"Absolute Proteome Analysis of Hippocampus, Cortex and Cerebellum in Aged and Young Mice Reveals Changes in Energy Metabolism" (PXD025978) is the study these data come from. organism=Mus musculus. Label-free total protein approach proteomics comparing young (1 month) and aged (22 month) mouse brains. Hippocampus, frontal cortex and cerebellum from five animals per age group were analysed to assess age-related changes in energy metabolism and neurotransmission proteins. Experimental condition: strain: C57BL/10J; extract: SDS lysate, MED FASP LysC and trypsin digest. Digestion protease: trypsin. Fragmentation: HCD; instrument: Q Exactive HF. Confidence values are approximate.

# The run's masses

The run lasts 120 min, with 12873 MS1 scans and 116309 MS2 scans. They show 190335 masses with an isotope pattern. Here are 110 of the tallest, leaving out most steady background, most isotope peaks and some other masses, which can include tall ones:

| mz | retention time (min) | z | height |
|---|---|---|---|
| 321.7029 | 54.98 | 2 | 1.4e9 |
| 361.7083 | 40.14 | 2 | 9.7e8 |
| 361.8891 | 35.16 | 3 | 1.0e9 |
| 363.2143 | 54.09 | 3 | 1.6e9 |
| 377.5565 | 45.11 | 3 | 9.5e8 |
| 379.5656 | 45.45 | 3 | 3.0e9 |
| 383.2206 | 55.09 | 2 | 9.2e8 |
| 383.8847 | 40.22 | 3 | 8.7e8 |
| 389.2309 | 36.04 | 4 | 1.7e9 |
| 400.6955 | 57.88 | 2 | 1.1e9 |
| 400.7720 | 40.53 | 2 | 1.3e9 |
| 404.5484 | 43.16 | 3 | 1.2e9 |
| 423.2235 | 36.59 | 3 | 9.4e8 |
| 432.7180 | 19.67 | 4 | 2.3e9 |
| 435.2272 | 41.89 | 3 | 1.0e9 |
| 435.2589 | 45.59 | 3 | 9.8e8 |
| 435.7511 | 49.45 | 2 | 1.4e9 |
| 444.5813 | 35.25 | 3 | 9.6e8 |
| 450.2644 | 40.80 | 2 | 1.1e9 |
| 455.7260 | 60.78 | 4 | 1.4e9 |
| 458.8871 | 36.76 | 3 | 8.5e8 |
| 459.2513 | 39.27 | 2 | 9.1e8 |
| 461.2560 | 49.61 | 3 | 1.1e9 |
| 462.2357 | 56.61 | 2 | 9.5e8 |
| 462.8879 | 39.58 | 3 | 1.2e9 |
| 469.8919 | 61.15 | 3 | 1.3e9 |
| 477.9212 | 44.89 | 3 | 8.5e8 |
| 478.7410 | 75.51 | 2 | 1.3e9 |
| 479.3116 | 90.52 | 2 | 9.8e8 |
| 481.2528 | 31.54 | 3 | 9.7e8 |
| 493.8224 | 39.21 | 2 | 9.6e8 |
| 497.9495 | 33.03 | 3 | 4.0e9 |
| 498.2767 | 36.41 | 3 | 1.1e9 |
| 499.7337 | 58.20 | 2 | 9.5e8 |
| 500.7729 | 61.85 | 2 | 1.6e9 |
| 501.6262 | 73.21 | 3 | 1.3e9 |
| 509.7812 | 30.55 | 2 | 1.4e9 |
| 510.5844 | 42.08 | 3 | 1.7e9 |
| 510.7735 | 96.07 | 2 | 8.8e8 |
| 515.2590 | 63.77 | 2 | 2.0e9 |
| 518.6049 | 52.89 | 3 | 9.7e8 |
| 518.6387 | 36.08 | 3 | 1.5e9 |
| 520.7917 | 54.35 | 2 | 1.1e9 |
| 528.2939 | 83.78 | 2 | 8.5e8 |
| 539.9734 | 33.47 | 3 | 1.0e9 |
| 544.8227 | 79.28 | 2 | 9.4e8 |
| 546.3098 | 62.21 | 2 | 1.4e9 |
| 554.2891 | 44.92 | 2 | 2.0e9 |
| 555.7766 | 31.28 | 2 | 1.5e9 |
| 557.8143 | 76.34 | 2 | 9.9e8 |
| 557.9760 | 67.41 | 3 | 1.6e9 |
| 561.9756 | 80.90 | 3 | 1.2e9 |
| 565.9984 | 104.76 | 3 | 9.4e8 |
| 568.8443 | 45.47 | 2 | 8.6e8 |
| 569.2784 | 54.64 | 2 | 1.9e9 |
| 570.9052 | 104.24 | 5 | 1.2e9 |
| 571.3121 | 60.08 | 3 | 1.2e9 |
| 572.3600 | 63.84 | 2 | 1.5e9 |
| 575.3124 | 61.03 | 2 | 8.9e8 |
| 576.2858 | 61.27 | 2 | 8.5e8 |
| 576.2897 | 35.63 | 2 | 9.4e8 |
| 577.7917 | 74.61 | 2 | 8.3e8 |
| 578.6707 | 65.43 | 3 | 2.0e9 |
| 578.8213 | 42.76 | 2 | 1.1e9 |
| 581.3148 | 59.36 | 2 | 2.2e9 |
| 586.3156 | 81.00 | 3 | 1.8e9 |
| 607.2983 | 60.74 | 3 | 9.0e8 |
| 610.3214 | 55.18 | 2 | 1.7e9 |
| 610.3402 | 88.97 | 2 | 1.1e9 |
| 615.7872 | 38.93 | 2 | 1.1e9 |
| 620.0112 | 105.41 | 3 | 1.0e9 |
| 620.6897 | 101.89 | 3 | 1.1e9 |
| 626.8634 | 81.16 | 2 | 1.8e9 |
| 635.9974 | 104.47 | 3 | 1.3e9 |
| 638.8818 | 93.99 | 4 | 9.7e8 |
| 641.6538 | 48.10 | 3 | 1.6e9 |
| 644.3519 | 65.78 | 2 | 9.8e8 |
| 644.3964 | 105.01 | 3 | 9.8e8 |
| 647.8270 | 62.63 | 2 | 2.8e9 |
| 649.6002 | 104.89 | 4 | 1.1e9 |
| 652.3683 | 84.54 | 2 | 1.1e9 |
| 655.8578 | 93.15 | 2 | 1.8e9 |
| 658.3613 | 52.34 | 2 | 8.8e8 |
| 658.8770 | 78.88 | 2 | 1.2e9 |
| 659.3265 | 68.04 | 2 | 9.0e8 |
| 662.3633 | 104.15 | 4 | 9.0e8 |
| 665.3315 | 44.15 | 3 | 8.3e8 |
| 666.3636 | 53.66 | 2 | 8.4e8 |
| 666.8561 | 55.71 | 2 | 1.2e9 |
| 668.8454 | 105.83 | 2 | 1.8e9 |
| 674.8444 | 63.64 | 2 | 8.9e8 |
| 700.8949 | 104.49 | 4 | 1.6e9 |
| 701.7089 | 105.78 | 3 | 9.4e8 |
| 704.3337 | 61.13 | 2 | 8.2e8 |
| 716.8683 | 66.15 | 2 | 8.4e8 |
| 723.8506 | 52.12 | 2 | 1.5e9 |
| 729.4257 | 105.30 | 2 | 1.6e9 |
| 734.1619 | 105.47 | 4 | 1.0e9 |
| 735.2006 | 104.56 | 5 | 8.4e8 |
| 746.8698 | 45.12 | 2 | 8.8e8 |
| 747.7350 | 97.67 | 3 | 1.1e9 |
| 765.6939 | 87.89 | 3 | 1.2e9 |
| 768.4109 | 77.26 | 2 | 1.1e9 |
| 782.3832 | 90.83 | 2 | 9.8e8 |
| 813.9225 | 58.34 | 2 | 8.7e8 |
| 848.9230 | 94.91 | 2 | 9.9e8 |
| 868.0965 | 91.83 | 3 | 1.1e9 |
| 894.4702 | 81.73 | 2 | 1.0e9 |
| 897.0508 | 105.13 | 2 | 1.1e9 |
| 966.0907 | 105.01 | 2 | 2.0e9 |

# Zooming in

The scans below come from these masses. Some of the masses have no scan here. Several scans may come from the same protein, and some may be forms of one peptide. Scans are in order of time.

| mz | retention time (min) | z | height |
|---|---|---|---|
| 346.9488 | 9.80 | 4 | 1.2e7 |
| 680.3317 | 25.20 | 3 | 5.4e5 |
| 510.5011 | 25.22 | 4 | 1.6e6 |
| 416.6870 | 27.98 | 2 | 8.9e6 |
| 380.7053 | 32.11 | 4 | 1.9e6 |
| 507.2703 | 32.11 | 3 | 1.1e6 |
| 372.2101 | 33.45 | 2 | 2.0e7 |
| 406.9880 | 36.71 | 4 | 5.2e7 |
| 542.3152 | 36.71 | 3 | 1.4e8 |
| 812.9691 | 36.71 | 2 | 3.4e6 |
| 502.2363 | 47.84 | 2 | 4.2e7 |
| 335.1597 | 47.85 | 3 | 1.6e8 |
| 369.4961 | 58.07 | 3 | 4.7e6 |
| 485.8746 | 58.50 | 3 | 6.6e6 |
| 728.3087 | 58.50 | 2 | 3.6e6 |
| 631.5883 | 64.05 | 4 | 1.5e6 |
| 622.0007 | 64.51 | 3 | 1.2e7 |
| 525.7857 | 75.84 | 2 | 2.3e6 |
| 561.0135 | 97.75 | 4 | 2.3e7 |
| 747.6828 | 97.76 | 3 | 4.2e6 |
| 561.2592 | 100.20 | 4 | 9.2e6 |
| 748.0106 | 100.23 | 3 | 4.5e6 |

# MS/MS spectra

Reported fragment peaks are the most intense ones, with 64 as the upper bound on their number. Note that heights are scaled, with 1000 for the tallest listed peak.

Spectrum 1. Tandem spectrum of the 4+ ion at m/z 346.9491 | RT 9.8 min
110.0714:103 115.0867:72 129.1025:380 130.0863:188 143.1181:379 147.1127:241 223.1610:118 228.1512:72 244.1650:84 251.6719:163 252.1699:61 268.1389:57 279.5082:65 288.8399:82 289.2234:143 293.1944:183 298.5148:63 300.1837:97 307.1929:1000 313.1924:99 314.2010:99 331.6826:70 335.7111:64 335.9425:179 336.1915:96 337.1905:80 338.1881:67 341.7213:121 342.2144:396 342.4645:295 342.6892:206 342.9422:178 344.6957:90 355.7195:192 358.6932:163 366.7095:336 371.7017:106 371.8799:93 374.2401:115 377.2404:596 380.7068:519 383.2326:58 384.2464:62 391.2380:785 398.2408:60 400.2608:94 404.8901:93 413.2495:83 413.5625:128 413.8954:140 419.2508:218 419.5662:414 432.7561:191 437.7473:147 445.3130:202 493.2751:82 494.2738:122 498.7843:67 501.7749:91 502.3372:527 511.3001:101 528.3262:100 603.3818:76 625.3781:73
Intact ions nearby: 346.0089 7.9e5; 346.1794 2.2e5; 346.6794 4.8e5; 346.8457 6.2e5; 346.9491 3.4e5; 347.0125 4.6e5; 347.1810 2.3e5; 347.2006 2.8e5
Candidates, best first: {"TSRRATSPQRPK": "80%", "anything else": "20%"}
Protein: Myelin-associated oligodendrocyte basic protein (Mobp, Q9D2P8), if the peptide is right
Fragment annotation:
380.7068: b7++
129.1025: y1-H2O
147.1127: y1
342.6892: precursor-NH3++++
130.0863: y1-NH3
342.9422: precursor-NH3++++ isotope
413.8954: b11+++ isotope
413.5625: b11+++
371.7017: b7-H2O++
511.3001: y4-NH3
528.3262: y4
313.1924: y5++
244.1650: y2
337.1905: b6++
625.3781: y5

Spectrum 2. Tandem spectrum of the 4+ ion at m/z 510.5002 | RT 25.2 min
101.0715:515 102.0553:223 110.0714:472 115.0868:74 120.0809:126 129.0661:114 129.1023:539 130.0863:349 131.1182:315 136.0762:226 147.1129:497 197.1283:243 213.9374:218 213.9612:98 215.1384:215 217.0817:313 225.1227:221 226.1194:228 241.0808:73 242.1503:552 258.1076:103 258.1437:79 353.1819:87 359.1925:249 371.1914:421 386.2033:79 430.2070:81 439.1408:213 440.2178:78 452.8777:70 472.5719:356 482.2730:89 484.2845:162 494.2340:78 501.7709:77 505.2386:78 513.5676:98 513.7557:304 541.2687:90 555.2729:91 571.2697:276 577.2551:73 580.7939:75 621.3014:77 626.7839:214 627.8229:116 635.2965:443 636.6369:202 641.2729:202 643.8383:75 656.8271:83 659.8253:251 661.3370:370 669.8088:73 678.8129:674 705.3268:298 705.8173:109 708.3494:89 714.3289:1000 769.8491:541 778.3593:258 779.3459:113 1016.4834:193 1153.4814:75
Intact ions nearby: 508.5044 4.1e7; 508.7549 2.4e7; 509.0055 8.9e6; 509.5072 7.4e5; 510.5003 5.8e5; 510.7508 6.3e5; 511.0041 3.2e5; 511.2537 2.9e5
Candidates, best first: {"IQELQASQDERAEHEQK": "99%"}
Protein: Mitotic spindle assembly checkpoint protein MAD1 (Mad1l1, Q9WTX8)
Fragment annotation:
714.3289: y12++
678.8129: y11++
242.1503: b2
769.8491: y13-NH3++
129.1023: y1-H2O
101.0715: imm(Q)
147.1129: y1
110.0714: imm(H)
635.2965: y10++
371.1914: b3
130.0863: y1-NH3
513.7557: y8++
705.3268: y12-H2O++
571.2697: y9++
778.3593: y13++
102.0553: imm(E)
225.1227: b2-NH3
626.7839: y10-NH3++
484.2845: b4
705.8173: y12-NH3++
258.1076: int QE
541.2687: y4
353.1819: b3-H2O
386.2033: y3-H2O
258.1437: y2-NH3
505.2386: y8-NH3++
669.8088: y11-H2O++
452.8777: y11+++

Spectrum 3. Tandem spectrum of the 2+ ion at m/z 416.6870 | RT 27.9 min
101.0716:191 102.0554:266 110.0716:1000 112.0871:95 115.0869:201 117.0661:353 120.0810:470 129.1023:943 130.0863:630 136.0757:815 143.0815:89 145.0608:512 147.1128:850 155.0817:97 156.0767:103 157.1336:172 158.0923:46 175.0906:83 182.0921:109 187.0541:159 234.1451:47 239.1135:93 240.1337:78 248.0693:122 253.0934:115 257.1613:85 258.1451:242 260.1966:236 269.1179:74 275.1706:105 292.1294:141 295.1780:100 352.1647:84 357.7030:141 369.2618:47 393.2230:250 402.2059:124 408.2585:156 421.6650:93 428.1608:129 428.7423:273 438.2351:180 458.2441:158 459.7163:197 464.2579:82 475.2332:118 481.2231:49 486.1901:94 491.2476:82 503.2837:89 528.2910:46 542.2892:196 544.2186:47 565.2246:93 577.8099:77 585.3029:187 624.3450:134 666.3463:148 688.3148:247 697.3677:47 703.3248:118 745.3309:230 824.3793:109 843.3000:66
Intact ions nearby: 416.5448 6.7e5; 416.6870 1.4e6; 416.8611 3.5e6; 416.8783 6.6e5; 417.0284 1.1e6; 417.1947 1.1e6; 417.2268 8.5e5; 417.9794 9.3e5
Candidates, best first: {"SGCFYQK": "99%"}
Protein: Myelin-associated oligodendrocyte basic protein (Mobp, Q9D2P8)
Fragment annotation:
129.1023: y1-H2O
147.1128: y1
136.0757: imm(Y)
130.0863: y1-NH3
145.0608: b2
120.0810: imm(F)
117.0661: a2
688.3148: y5
258.1451: y2-NH3
745.3309: y6
101.0716: imm(Q)
585.3029: y4
438.2351: y3
248.0693: b3
275.1706: y2
257.1613: y2-H2O

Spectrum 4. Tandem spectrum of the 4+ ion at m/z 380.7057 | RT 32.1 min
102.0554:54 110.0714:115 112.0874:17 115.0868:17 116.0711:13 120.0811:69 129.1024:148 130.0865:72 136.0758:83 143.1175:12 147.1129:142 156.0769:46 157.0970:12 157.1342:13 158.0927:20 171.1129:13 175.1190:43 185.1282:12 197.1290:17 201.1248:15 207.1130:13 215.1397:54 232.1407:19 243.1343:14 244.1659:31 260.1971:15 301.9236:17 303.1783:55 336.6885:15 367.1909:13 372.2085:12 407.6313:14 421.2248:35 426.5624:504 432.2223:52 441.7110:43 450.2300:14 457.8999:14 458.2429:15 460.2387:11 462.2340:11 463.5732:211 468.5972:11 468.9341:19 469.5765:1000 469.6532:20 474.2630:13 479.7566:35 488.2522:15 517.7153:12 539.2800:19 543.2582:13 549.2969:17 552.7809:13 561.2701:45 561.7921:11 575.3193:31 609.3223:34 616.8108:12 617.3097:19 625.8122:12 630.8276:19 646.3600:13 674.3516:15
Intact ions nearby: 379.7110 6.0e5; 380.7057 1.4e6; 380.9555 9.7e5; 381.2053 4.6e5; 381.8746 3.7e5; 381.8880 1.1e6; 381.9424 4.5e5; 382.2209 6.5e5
Candidates, best first: {"LEYRQRLEEAGR": "99%"}
Protein: ADP-ribosylhydrolase ARH1 (Adprh, P54923)
Fragment annotation:
469.5765: y11+++
426.5624: y10+++
136.0758: imm(Y)
303.1783: y3
215.1397: a2
102.0554: imm(E)
432.2223: y4
561.2701: y5
175.1190: y1
479.7566: y8++
609.3223: b9++
158.0927: y1-NH3
630.8276: y10-NH3++
232.1407: y2
112.0874: imm(R-NH3)
549.2969: y9-NH3++
674.3516: y6
243.1343: b2
543.2582: y5-H2O
372.2085: y9+++

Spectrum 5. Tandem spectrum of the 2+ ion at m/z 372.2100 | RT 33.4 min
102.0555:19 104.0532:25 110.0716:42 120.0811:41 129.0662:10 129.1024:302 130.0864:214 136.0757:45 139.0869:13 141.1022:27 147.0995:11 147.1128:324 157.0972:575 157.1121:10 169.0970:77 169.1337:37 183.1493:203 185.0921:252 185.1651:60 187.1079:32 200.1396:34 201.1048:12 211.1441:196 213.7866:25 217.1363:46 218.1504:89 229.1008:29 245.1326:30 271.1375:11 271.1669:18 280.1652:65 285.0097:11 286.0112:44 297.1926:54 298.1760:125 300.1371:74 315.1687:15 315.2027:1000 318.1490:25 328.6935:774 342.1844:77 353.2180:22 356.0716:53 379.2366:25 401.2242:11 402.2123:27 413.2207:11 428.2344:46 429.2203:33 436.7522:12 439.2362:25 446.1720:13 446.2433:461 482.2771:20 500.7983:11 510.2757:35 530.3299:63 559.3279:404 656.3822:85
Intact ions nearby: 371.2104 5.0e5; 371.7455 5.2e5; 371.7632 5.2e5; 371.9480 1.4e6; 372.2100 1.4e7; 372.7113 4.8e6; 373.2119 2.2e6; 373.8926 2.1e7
Candidates, best first: {"SPLMPAK": "99%"}
Protein: Myelin-associated oligodendrocyte basic protein (Mobp, Q9D2P8)
Fragment annotation:
315.2027: y3
328.6935: y6++
157.0972: a2
446.2433: y4
559.3279: y5
147.1128: y1
129.1024: y1-H2O
185.0921: b2
130.0864: y1-NH3
183.1493: int PL-CO
211.1441: int PL
298.1760: b3
218.1504: y2
656.3822: y6
169.0970: int PA
342.1844: int PLM
300.1371: int MPA
280.1652: y5++
297.1926: y3-H2O
428.2344: y4-H2O
217.1363: int LM-CO
510.2757: int PLMPA
200.1396: y2-H2O
429.2203: b4
245.1326: int LM
229.1008: int MP
141.1022: int PA-CO
104.0532: imm(M)
439.2362: int PLMP
201.1048: int MP-CO
401.2242: a4
413.2207: int LMPA

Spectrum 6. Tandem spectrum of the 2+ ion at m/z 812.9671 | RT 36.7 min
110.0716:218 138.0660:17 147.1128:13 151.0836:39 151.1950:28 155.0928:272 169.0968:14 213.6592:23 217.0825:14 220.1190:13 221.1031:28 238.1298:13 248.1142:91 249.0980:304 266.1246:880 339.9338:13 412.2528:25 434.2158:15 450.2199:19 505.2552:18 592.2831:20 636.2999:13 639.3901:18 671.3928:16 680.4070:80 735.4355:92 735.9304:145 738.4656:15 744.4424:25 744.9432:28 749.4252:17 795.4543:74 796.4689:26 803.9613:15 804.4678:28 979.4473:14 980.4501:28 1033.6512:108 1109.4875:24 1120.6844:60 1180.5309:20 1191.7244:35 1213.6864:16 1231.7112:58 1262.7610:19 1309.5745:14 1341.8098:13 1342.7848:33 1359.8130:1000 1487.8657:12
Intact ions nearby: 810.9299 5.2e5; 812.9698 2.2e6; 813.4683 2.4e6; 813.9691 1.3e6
Candidates, best first: {"HQPAASPVVVRAPPAK": "99%"}
Protein: Myelin-associated oligodendrocyte basic protein (Mobp, Q9D2P8)
Fragment annotation:
1359.8130: y14
266.1246: b2
249.0980: b2-NH3
110.0716: imm(H)
735.9304: y15-NH3++
1033.6512: y10
735.4355: y15-H2O++
248.1142: b2-H2O
680.4070: y14++
1120.6844: y11
1191.7244: y12
1342.7848: y14-NH3
804.4678: precursor-H2O++ isotope
744.9432: y15++ isotope
412.2528: y4
744.4424: y15++
592.2831: b6
1262.7610: y13
505.2552: b5
639.3901: y6
1213.6864: b12
738.4656: y7
803.9613: precursor-H2O++
434.2158: b4
169.0968: int PA
238.1298: a2
1341.8098: y14-H2O
147.1128: y1
1487.8657: y15

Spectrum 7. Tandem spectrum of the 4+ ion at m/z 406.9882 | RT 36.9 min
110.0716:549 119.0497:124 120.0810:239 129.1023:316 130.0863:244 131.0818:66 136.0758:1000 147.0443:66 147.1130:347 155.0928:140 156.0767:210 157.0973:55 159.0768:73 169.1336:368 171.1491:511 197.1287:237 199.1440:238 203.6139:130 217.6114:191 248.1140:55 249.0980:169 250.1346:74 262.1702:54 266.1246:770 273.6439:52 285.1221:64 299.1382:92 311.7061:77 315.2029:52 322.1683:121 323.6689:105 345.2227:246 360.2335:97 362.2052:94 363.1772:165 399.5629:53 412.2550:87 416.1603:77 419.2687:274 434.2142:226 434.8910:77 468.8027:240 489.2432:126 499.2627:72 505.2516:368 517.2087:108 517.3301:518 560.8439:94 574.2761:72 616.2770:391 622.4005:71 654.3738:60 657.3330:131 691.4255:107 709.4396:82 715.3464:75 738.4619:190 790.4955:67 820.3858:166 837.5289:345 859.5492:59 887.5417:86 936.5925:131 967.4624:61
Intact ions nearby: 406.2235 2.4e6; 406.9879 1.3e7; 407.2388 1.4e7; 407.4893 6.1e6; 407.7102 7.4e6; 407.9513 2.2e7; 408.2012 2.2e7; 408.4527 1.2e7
The same neutral mass as scan 6, at another charge and at about the same time. The peaks in common include scan 6's b2, b4, b5, y1, y4 and y7.
Candidates, best first: {"HQPAASPVVVRAPPAK": "99%"}
Protein: Myelin-associated oligodendrocyte basic protein (Mobp, Q9D2P8)
Fragment annotation:
266.1246: b2
110.0716: imm(H)
517.3301: y10++
171.1491: int VV-CO
169.1336: int PV-CO
505.2516: b5
147.1130: y1
837.5289: y8
129.1023: y1-H2O
419.2687: y8++
345.2227: y10+++
130.0863: y1-NH3
468.8027: y9++
199.1440: int VV
197.1287: int PV
434.2142: b4
217.6114: b4++
738.4619: y7
249.0980: b2-NH3
363.1772: b3
936.5925: y9
560.8439: y11++
412.2550: y4
159.0768: int AS
574.2761: b6-H2O
622.4005: int PVVVRA
131.0818: int AS-CO
248.1140: b2-H2O
315.2029: y3

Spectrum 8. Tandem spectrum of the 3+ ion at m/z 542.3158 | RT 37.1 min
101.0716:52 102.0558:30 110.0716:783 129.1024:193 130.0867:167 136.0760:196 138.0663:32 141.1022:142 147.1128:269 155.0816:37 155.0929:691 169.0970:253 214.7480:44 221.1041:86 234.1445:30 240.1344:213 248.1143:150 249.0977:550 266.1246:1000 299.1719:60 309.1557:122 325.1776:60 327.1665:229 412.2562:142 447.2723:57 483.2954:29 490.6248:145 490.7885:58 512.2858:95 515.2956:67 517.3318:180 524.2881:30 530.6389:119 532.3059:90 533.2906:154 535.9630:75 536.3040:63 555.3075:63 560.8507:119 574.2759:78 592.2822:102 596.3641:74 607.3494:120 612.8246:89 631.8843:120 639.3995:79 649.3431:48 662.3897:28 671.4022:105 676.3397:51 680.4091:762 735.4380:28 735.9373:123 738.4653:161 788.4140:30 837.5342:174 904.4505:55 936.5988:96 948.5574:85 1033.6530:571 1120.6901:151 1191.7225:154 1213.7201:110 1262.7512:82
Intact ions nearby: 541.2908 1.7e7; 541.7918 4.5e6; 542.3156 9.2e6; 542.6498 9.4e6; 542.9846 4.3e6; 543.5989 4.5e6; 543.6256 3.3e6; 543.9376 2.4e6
The same neutral mass as scan 7, in a different charge state and at about the same time. The peaks in common include scan 7's b2, y1, y4, y7, y8, y9, y10++ and y11++.
Candidates, best first: {"HQPAASPVVVRAPPAK": "99%"}
Protein: Myelin-associated oligodendrocyte basic protein (Mobp, Q9D2P8)
Fragment annotation:
266.1246: b2
110.0716: imm(H)
680.4091: y14++
1033.6530: y10
249.0977: b2-NH3
147.1128: y1
169.0970: int PA
327.1665: int PAAS
240.1344: int PAA
129.1024: y1-H2O
517.3318: y10++
837.5342: y8
130.0867: y1-NH3
738.4653: y7
1191.7225: y12
1120.6901: y11
248.1143: b2-H2O
412.2562: y4
141.1022: int PA-CO
735.9373: y15-NH3++
631.8843: y13++
607.3494: b12++
560.8507: y11++
671.4022: y14-H2O++
592.2822: b6
936.5988: y9
1262.7512: y13
639.3995: y6
574.2759: b6-H2O
596.3641: y12++
536.3040: precursor-H2O+++
101.0716: imm(Q)
788.4140: b8
483.2954: y5
735.4380: y15-H2O++

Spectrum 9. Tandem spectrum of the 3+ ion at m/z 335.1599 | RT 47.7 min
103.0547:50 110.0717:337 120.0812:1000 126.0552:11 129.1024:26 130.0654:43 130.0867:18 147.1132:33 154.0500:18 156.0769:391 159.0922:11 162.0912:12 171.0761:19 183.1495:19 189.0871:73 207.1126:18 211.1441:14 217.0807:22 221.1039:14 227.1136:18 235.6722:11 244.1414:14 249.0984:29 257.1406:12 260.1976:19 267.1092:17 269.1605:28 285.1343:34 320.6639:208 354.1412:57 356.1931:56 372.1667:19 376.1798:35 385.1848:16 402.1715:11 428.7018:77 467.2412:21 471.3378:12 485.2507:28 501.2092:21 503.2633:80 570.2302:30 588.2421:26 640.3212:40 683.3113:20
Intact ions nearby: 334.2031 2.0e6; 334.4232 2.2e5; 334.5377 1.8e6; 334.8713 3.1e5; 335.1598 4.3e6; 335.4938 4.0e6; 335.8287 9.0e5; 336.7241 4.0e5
Candidates, best first: {"FSEHFSIH": "99%"}
Protein: Myelin-associated oligodendrocyte basic protein (Mobp, Q9D2P8)
Fragment annotation:
120.0812: imm(F)
156.0769: y1
110.0717: imm(H)
320.6639: y5++
503.2633: y4
428.7018: y7++
189.0871: int SE-CO
354.1412: int SEH
356.1931: y3
640.3212: y5
376.1798: y6-H2O++
285.1343: int HF
249.0984: int EH-H2O
485.2507: y4-H2O
269.1605: y2
217.0807: int SE
501.2092: b4
372.1667: int HFS
207.1126: a2
267.1092: int EH
385.1848: y6++
257.1406: int HF-CO

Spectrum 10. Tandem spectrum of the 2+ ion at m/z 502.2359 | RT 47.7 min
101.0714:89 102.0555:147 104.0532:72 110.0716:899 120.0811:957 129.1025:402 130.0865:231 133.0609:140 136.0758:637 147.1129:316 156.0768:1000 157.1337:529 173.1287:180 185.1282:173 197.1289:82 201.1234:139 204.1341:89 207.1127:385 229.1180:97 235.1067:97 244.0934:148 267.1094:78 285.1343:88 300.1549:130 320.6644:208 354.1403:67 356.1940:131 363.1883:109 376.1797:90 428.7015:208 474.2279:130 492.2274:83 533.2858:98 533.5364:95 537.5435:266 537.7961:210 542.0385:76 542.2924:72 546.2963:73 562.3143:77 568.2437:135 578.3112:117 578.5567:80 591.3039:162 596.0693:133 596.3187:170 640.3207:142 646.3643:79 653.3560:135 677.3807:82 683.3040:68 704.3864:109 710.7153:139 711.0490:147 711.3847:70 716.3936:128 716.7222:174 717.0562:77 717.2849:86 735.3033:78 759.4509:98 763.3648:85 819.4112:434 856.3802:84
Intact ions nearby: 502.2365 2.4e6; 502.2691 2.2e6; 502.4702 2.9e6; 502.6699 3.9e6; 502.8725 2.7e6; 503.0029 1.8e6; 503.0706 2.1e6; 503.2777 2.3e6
Same neutral mass as scan 9, in a different charge state and at about the same time. The peaks in common include scan 9's y1, y3, y5, y5++ and y7++.
Candidates, best first: {"FSEHFSIH": "98%"}
Protein: Myelin-associated oligodendrocyte basic protein (Mobp, Q9D2P8)
Fragment annotation:
156.0768: y1
120.0811: imm(F)
110.0716: imm(H)
207.1127: a2
428.7015: y7++
320.6644: y5++
102.0555: imm(E)
640.3207: y5
356.1940: y3
235.1067: b2
376.1797: y6-H2O++
735.3033: b6
354.1403: int SEH

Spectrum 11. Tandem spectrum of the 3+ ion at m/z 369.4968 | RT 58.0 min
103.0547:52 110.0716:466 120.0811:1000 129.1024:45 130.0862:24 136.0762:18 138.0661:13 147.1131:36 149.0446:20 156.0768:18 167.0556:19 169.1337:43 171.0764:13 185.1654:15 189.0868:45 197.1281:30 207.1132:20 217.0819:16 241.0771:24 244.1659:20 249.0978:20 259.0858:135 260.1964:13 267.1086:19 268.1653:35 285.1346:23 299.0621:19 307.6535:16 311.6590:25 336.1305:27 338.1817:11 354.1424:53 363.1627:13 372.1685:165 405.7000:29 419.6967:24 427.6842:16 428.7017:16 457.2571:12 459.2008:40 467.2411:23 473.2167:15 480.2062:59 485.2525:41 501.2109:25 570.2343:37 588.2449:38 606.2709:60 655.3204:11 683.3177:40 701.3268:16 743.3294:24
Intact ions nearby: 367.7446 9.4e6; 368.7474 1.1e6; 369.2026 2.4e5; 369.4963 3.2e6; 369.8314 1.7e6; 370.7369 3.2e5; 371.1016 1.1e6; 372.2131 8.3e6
Relative to scan 9, this peptide measures about 103.01 Da heavier. Shared peaks include that scan's b4. Moved by the same mass: scan 9's y1 to 259.0858 (y2 here), y2 to 372.1685 (y3 here), y3 to 459.2008 (y4 here), y4 to 606.2709 (y5 here), y5 to 743.3294 (y6 here).
Candidates, best first: {"FSEHFSIHC": "99%"}
Protein: Myelin-associated oligodendrocyte basic protein (Mobp, Q9D2P8)
Fragment annotation:
120.0811: imm(F)
110.0716: imm(H)
372.1685: y3
259.0858: y2
606.2709: y5
480.2062: y8++
354.1424: int SEH
189.0868: int SE-CO
485.2525: int HFSI
459.2008: y4
336.1305: int SEH-H2O
501.2109: b4
241.0771: y2-H2O
743.3294: y6
285.1346: int HF
207.1132: a2
249.0978: int EH-H2O
267.1086: int EH
427.6842: y7-H2O++
217.0819: int SE
473.2167: a4
363.1627: y6-H2O++
338.1817: int SIH

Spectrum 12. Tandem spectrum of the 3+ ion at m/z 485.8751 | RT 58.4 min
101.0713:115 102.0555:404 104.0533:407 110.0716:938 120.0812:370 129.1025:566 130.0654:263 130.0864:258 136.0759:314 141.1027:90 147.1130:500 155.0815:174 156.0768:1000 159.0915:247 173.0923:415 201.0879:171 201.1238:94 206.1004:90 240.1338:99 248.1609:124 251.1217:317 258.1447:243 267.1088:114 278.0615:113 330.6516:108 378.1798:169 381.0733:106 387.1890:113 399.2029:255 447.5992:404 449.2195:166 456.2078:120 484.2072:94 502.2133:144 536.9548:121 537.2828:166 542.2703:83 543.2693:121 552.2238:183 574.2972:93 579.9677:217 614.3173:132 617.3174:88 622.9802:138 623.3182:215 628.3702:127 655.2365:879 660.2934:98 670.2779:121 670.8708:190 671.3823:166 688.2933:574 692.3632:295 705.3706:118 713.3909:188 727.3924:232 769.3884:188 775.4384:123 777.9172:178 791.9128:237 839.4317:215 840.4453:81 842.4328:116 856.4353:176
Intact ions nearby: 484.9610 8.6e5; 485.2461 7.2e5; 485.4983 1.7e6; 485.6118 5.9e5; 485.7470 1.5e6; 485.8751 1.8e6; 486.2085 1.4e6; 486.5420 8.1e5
Candidates, best first: {"KEEDWICCACQK": "99%"}
Protein: Myelin-associated oligodendrocyte basic protein (Mobp, Q9D2P8)
Fragment annotation:
655.2365: y6
688.2933: b5
129.1025: y1-H2O
147.1130: y1
102.0555: imm(E)
130.0864: y1-NH3
159.0915: imm(W)
258.1447: b2
552.2238: y5
378.1798: y3
449.2195: y4
502.2133: b4
670.2779: b5-H2O
101.0713: imm(Q)
387.1890: b3
278.0615: int CCA
381.0733: int CCAC
240.1338: b2-H2O
484.2072: b4-H2O

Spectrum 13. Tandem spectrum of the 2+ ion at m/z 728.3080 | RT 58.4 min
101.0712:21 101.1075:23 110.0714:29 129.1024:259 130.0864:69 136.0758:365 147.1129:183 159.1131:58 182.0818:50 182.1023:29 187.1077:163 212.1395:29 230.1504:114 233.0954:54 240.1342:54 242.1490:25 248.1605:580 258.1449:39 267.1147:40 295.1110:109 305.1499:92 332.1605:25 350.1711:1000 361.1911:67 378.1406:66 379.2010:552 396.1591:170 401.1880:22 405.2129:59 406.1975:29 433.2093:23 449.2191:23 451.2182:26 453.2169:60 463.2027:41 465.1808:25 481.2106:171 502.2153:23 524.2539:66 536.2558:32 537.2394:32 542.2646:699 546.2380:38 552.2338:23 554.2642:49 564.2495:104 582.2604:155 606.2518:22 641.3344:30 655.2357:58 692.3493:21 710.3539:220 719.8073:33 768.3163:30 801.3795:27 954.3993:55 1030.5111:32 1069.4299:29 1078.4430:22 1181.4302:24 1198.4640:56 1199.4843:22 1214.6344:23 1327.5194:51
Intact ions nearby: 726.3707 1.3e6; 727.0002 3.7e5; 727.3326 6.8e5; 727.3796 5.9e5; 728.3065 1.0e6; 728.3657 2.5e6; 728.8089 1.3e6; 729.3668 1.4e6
Same neutral mass as scan 12, at another charge and at about the same time. The peaks in common include that scan's b2, b4, y1, y4, y5 and y6.
Candidates, best first: {"KEEDWICCACQK": "90%"}
Protein: Myelin-associated oligodendrocyte basic protein (Mobp, Q9D2P8)
Fragment annotation:
129.1024: y1-H2O
147.1129: y1
230.1504: a2
130.0864: y1-NH3
655.2357: y6
1198.4640: y10
954.3993: y8
240.1342: b2-H2O
1327.5194: y11
258.1449: b2
719.8073: precursor-NH3++
768.3163: y7
1069.4299: y9
801.3795: b6
1181.4302: b10
101.1075: a1
502.2153: b4
449.2191: y4
552.2338: y5
401.1880: b6++
1078.4430: b9
101.0712: imm(Q)

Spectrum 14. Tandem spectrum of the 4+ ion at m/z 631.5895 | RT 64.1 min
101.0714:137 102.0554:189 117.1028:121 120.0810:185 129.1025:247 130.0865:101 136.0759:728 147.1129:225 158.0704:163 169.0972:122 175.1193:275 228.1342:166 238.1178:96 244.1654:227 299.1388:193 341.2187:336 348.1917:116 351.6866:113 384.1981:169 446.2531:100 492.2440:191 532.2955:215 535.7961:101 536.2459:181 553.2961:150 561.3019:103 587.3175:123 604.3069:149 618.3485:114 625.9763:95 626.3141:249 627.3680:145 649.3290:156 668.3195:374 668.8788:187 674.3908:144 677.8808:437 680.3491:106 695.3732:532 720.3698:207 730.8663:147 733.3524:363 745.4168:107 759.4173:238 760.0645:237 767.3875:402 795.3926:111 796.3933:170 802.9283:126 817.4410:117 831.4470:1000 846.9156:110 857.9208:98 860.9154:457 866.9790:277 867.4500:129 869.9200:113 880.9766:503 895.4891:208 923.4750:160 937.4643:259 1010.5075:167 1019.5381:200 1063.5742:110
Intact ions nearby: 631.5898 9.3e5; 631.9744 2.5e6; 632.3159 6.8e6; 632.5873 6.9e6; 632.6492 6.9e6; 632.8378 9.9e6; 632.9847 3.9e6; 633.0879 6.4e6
Candidates, best first: {"VQQQLQDEVRQANAQLLEERK": "60%", "anything else": "40%"}
Protein: Mitotic spindle assembly checkpoint protein MAD1 (Mad1l1, Q9WTX8), if the peptide is right
Fragment annotation:
129.1025: y1-H2O
147.1129: y1
102.0554: imm(E)
796.3933: b14-NH3++
228.1342: b2
604.3069: b10-NH3++
674.3908: y5
101.0714: imm(Q)
561.3019: y4
130.0865: y1-NH3

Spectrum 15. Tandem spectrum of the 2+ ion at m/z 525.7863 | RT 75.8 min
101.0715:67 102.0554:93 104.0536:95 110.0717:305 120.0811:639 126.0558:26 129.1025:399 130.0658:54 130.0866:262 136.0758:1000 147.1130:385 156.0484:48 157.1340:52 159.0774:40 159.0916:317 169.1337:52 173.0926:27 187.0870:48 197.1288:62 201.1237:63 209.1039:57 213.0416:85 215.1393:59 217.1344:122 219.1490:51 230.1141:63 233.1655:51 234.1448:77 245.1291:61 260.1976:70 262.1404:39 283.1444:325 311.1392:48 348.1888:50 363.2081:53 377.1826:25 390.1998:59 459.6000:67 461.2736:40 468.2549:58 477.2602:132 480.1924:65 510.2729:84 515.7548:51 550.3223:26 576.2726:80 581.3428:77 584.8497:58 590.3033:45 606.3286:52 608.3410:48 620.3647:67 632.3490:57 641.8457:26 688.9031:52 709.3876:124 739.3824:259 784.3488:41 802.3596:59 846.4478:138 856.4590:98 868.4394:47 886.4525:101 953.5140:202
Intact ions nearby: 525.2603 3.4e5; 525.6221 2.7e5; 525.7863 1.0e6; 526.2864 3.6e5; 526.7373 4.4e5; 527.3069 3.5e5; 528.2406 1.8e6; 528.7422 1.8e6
Candidates, best first: {"PPFTFLNSK": "99%"}
Protein: Myelin-associated oligodendrocyte basic protein (Mobp, Q9D2P8)
Fragment annotation:
120.0811: imm(F)
129.1025: y1-H2O
147.1130: y1
130.0866: y1-NH3
953.5140: y8
477.2602: y8++
709.3876: y6
886.4525: b8-H2O
856.4590: y7
234.1448: y2
468.2549: y8-H2O++
606.3286: int PFTFL
348.1888: y3
608.3410: y5
590.3033: b5
461.2736: y4

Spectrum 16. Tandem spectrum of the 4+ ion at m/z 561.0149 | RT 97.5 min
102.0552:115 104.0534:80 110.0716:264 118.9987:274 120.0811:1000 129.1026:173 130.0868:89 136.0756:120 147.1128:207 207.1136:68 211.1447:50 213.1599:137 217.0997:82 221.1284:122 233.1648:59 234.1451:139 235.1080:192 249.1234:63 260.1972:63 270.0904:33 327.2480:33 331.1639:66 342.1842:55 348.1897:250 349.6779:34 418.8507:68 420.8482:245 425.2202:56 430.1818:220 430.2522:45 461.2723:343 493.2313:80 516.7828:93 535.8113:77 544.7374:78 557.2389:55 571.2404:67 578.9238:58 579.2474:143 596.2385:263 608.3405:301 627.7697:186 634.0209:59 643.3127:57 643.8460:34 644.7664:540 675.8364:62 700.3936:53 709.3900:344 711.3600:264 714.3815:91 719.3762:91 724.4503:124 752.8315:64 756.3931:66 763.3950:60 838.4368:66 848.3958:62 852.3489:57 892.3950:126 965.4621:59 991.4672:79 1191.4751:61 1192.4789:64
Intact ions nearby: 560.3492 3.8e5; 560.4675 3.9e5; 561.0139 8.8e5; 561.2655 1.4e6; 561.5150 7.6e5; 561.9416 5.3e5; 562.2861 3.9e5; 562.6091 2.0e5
Compared with scan 15, the neutral mass is about 1190.47 Da heavier. Shared peaks include that scan's y1, y2, y3, y4, y5 and y6.
Candidates, best first: {"FSEHFSIHCCPPFTFLNSK": "99%"}
Protein: Myelin-associated oligodendrocyte basic protein (Mobp, Q9D2P8)
Fragment annotation:
120.0811: imm(F)
644.7664: b11++
709.3900: y6
461.2723: y4
608.3405: y5
110.0716: imm(H)
596.2385: b10++
348.1897: y3
430.1818: b11+++
147.1128: y1
235.1080: b2
129.1026: y1-H2O
234.1451: y2
221.1284: int FT-CO
102.0552: imm(E)
516.7828: y9-H2O++
130.0868: y1-NH3
217.0997: b2-H2O
493.2313: b8++
544.7374: b9++
207.1136: a2
331.1639: y3-NH3
1192.4789: b10 isotope
249.1234: int FT
848.3958: b7
1191.4751: b10
342.1842: int PPF

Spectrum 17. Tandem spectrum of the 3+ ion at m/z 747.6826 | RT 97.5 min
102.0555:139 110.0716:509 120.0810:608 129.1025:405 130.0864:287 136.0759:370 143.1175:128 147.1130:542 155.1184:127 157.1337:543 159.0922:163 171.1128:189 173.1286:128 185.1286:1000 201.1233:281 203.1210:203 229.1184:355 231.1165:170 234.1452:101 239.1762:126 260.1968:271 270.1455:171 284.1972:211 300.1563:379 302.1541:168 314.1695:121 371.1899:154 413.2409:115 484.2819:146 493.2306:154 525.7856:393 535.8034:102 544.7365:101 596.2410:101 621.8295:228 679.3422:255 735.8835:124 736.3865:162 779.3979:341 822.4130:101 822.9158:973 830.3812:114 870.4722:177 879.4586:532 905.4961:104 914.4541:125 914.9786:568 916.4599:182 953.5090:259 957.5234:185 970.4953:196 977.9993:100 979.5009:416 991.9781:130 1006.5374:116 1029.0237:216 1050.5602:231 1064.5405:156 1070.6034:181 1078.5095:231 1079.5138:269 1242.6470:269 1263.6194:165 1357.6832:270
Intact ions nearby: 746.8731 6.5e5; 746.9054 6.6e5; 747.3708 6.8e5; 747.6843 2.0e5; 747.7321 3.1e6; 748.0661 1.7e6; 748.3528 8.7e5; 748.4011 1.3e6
The same neutral mass as scan 16, in a different charge state and at about the same time. The peaks in common include that scan's b8++, b9++, b10++, y1 and y2.
Candidates, best first: {"FSEHFSIHCCPPFTFLNSK": "90%"}
Protein: Myelin-associated oligodendrocyte basic protein (Mobp, Q9D2P8)
Fragment annotation:
120.0810: imm(F)
147.1130: y1
110.0716: imm(H)
129.1025: y1-H2O
525.7856: y9++
130.0864: y1-NH3
953.5090: y8
1050.5602: y9
493.2306: b8++
102.0555: imm(E)
830.3812: b7-H2O
544.7365: b9++
596.2410: b10++
234.1452: y2
Probable co-eluting peptide: LAVEALSSLDGDLSGRYYALK [z=3] - b2 185.1286, y2 260.1968, b3 284.1972, b4 413.2409, y8 957.5234, y9 1070.6034, y11 1242.6470, y12 1357.6832

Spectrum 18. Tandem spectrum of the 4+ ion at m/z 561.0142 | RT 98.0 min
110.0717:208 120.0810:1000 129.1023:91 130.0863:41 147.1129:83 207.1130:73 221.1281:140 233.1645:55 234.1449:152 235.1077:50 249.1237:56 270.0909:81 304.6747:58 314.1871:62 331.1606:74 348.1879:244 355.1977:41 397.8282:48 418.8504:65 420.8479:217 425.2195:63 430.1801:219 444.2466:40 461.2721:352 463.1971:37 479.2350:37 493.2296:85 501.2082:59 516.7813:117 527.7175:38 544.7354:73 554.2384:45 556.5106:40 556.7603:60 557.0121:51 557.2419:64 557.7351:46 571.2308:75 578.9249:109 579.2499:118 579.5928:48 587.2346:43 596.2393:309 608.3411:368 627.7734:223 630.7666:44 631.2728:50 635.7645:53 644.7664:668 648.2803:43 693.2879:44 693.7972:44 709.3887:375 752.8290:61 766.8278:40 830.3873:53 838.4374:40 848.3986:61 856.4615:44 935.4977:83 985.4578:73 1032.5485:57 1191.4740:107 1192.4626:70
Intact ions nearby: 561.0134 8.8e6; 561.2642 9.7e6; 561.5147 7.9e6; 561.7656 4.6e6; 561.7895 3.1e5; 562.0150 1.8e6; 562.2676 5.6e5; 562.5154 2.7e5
Same neutral mass as scan 17, in a different charge state and at about the same time. Shared peaks include that scan's b8++, b9++, b10++, y1 and y2.
Candidates, best first: {"FSEHFSIHCCPPFTFLNSK": "99%"}
Protein: Myelin-associated oligodendrocyte basic protein (Mobp, Q9D2P8)
Fragment annotation:
120.0810: imm(F)
644.7664: b11++
709.3887: y6
608.3411: y5
461.2721: y4
596.2393: b10++
348.1879: y3
430.1801: b11+++
110.0717: imm(H)
234.1449: y2
221.1281: int FT-CO
516.7813: y9-H2O++
1191.4740: b10
129.1023: y1-H2O
493.2296: b8++
935.4977: y8-H2O
147.1129: y1
331.1606: y3-NH3
544.7354: b9++
985.4578: b8
207.1130: a2
848.3986: b7
556.7603: precursor-NH3++++
501.2082: b4
304.6747: y5++
1032.5485: y9-H2O
249.1237: int FT
830.3873: b7-H2O
635.7645: b11-H2O++
557.0121: precursor-NH3++++ isotope
235.1077: b2
397.8282: b10+++
856.4615: y7
693.2879: b12++
648.2803: b5
587.2346: b10-H2O++
130.0863: y1-NH3
355.1977: y6++
766.8278: b13++
556.5106: precursor-H2O++++
444.2466: y4-NH3

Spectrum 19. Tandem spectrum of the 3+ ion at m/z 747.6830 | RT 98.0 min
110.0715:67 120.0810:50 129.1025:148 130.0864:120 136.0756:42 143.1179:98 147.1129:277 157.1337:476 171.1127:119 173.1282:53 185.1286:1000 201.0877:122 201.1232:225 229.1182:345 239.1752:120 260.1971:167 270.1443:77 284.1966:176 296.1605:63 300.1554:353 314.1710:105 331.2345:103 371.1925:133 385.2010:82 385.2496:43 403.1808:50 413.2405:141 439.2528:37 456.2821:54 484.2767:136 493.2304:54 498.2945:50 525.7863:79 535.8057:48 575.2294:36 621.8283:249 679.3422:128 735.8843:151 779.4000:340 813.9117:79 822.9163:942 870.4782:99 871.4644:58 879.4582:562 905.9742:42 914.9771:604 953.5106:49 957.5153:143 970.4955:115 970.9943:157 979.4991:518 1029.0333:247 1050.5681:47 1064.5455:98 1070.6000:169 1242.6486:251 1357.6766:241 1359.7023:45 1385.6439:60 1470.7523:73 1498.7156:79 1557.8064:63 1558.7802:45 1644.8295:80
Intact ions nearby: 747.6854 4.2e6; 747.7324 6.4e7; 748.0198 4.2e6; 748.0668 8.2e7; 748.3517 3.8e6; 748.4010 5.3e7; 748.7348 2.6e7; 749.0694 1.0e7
The same precursor as scan 17. Recurring here: scan 17's b8++, y1, y8, y9 and y9++.
Candidates, best first: {"FSEHFSIHCCPPFTFLNSK": "60%", "anything else": "40%"}
Protein: Myelin-associated oligodendrocyte basic protein (Mobp, Q9D2P8), if the peptide is right
Fragment annotation:
147.1129: y1
129.1025: y1-H2O
130.0864: y1-NH3
525.7863: y9++
110.0715: imm(H)
296.1605: y5-NH3++
493.2304: b8++
120.0810: imm(F)
953.5106: y8
1050.5681: y9
Probable co-eluting peptide: LAVEALSSLDGDLSGRYYALK [z=3] - b2 185.1286, y2 260.1971, b3 284.1966, y3 331.2345, b4 413.2405, b5 484.2767, y8 957.5153, y9 1070.6000, y11 1242.6486, y12 1357.6766, y13 1470.7523, y15 1644.8295

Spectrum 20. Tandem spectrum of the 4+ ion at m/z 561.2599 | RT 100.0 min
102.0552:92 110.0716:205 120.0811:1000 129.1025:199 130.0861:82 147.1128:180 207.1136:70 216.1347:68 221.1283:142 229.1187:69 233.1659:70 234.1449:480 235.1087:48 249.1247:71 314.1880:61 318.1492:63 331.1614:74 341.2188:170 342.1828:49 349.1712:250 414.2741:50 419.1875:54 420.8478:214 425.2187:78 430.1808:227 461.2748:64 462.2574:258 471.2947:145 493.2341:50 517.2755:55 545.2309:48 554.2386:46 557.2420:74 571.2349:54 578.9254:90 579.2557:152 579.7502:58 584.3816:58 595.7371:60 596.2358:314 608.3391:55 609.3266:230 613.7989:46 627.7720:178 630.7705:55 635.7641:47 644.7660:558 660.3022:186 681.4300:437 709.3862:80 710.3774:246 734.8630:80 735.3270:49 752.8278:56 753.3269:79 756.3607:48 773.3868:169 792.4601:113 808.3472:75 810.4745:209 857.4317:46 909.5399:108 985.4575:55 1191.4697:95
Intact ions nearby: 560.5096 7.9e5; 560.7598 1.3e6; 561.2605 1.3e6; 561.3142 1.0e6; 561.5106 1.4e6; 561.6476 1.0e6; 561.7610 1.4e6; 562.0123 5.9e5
Against scan 16, this peptide measures about 0.98 Da heavier. Shared peaks include scan 16's b2, b8++, b10, b10++, b11++, b11+++, y1 and y2. Shifted by that mass: scan 16's y3 to 349.1712, y4 to 462.2574, y5 to 609.3266, y6 to 710.3774.
Candidates, best first: {"FSEHFSIHCCPPFTFLN[+0.9840]SK": "99%"}
Protein: Myelin-associated oligodendrocyte basic protein (Mobp, Q9D2P8)
Fragment annotation:
120.0811: imm(F)
644.7660: b11++
234.1449: y2
596.2358: b10++
462.2574: y4
349.1712: y3
710.3774: y6
609.3266: y5
430.1808: b11+++
110.0716: imm(H)
129.1025: y1-H2O
147.1128: y1
221.1283: int FT-CO
1191.4697: b10
102.0552: imm(E)
130.0861: y1-NH3
808.3472: b14-H2O++
331.1614: y3-H2O
249.1247: int FT
207.1136: a2
229.1187: int LN[+0.9840]
216.1347: y2-H2O
517.2755: y9-H2O++
985.4575: b8
493.2341: b8++
342.1828: int PPF
545.2309: b14+++
235.1087: b2
635.7641: b11-H2O++
857.4317: y7

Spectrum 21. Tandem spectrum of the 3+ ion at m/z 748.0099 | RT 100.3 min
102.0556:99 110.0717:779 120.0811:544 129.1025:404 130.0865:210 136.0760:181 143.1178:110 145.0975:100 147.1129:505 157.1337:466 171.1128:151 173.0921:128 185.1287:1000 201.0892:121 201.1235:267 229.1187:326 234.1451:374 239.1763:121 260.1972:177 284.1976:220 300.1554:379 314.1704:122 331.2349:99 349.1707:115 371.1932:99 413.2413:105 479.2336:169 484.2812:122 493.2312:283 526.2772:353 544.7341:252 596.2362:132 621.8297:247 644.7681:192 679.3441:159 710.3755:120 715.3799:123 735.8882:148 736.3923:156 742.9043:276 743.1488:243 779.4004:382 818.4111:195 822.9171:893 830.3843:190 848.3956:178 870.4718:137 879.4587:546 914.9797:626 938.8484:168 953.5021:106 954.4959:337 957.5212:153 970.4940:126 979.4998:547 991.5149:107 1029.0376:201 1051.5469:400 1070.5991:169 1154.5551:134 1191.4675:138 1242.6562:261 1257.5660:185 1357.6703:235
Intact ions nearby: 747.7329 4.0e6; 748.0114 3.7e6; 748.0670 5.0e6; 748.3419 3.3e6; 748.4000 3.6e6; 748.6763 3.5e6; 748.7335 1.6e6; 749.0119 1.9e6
Same neutral mass as scan 20, in a different charge state and at about the same time. The peaks in common include that scan's b8++, b10, b10++, b11++, y1, y2, y3 and y6.
Candidates, best first: {"FSEHFSIHCCPPFTFLN[+0.9840]SK": "99%"}
Protein: Myelin-associated oligodendrocyte basic protein (Mobp, Q9D2P8)
Fragment annotation:
110.0717: imm(H)
120.0811: imm(F)
147.1129: y1
129.1025: y1-H2O
1051.5469: y9
234.1451: y2
526.2772: y9++
954.4959: y8
493.2312: b8++
544.7341: b9++
130.0865: y1-NH3
644.7681: b11++
830.3843: b7-H2O
1257.5660: y11
848.3956: b7
1191.4675: b10
1154.5551: y10
596.2362: b10++
710.3755: y6
349.1707: y3
102.0556: imm(E)

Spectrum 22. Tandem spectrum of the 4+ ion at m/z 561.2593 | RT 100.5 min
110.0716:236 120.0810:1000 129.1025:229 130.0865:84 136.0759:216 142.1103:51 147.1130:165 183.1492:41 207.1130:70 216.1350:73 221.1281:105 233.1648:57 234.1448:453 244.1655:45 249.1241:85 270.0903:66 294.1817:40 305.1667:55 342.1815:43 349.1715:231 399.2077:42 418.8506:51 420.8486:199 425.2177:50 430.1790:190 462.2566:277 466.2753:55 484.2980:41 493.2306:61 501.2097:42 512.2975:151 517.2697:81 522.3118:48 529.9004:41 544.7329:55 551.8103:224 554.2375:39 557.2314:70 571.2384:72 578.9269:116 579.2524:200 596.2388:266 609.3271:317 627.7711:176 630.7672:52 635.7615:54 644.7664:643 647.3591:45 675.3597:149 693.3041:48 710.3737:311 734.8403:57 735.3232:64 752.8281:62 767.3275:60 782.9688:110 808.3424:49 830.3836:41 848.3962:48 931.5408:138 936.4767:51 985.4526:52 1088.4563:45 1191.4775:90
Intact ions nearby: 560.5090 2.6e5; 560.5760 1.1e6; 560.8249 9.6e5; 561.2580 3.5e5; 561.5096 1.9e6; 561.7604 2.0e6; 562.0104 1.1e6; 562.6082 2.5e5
Same neutral mass as scan 21, in a different charge state and at about the same time. Recurring here: that scan's b9++, b10, b10++, b11++, y1, y2, y3 and y6.
Candidates, best first: {"FSEHFSIHCCPPFTFLN[+0.9840]SK": "99%"}
Protein: Myelin-associated oligodendrocyte basic protein (Mobp, Q9D2P8)
Fragment annotation:
120.0810: imm(F)
644.7664: b11++
234.1448: y2
609.3271: y5
710.3737: y6
462.2566: y4
596.2388: b10++
110.0716: imm(H)
349.1715: y3
129.1025: y1-H2O
430.1790: b11+++
147.1130: y1
221.1281: int FT-CO
1191.4775: b10
249.1241: int FT
130.0865: y1-NH3
517.2697: y9-H2O++
216.1350: y2-H2O
207.1130: a2
493.2306: b8++
305.1667: y5++
544.7329: b9++
635.7615: b11-H2O++
985.4526: b8
936.4767: y8-H2O
808.3424: b14-H2O++
848.3962: b7
1088.4563: b9
342.1815: int PPF
501.2097: b4
830.3836: b7-H2O

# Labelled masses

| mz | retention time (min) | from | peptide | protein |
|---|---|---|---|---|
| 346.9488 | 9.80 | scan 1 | TSRRATSPQRPK (uncertain) | Mobp, if the peptide is right |
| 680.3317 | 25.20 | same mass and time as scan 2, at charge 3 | IQELQASQDERAEHEQK | Mad1l1 |
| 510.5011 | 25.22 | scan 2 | IQELQASQDERAEHEQK | Mad1l1 |
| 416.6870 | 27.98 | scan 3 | SGCFYQK | Mobp |
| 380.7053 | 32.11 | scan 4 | LEYRQRLEEAGR | Adprh |
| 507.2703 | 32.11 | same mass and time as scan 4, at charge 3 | LEYRQRLEEAGR | Adprh |
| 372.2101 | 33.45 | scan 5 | SPLMPAK | Mobp |
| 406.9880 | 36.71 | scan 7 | HQPAASPVVVRAPPAK | Mobp |
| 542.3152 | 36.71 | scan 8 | HQPAASPVVVRAPPAK | Mobp |
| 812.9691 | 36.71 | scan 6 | HQPAASPVVVRAPPAK | Mobp |
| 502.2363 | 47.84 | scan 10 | FSEHFSIH | Mobp |
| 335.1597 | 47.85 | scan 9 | FSEHFSIH | Mobp |
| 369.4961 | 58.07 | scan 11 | FSEHFSIHC | Mobp |
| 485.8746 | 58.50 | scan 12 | KEEDWICCACQK | Mobp |
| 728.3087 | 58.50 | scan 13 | KEEDWICCACQK | Mobp |
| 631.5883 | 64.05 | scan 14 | VQQQLQDEVRQANAQLLEERK (uncertain) | Mad1l1, if the peptide is right |
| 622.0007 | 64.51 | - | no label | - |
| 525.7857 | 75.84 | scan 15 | PPFTFLNSK | Mobp |
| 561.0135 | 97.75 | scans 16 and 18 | FSEHFSIHCCPPFTFLNSK | Mobp |
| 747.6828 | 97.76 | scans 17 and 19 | FSEHFSIHCCPPFTFLNSK | Mobp |
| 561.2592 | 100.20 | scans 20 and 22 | FSEHFSIHCCPPFTFLN[+0.9840]SK | Mobp |
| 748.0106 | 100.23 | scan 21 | FSEHFSIHCCPPFTFLN[+0.9840]SK | Mobp |

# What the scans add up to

- Scans 3, 5, 6, 7, 8, 9, 10, 11, 12, 13, 15, 16, 17, 18, 20, 21 and 22: 8 peptides of Myelin-associated oligodendrocyte basic protein (Mobp, Q9D2P8). These scans cover residues 18-36, 49-67, 80-95 and 98-104 of its 170 residues. Scans 1 and 19 may belong here too.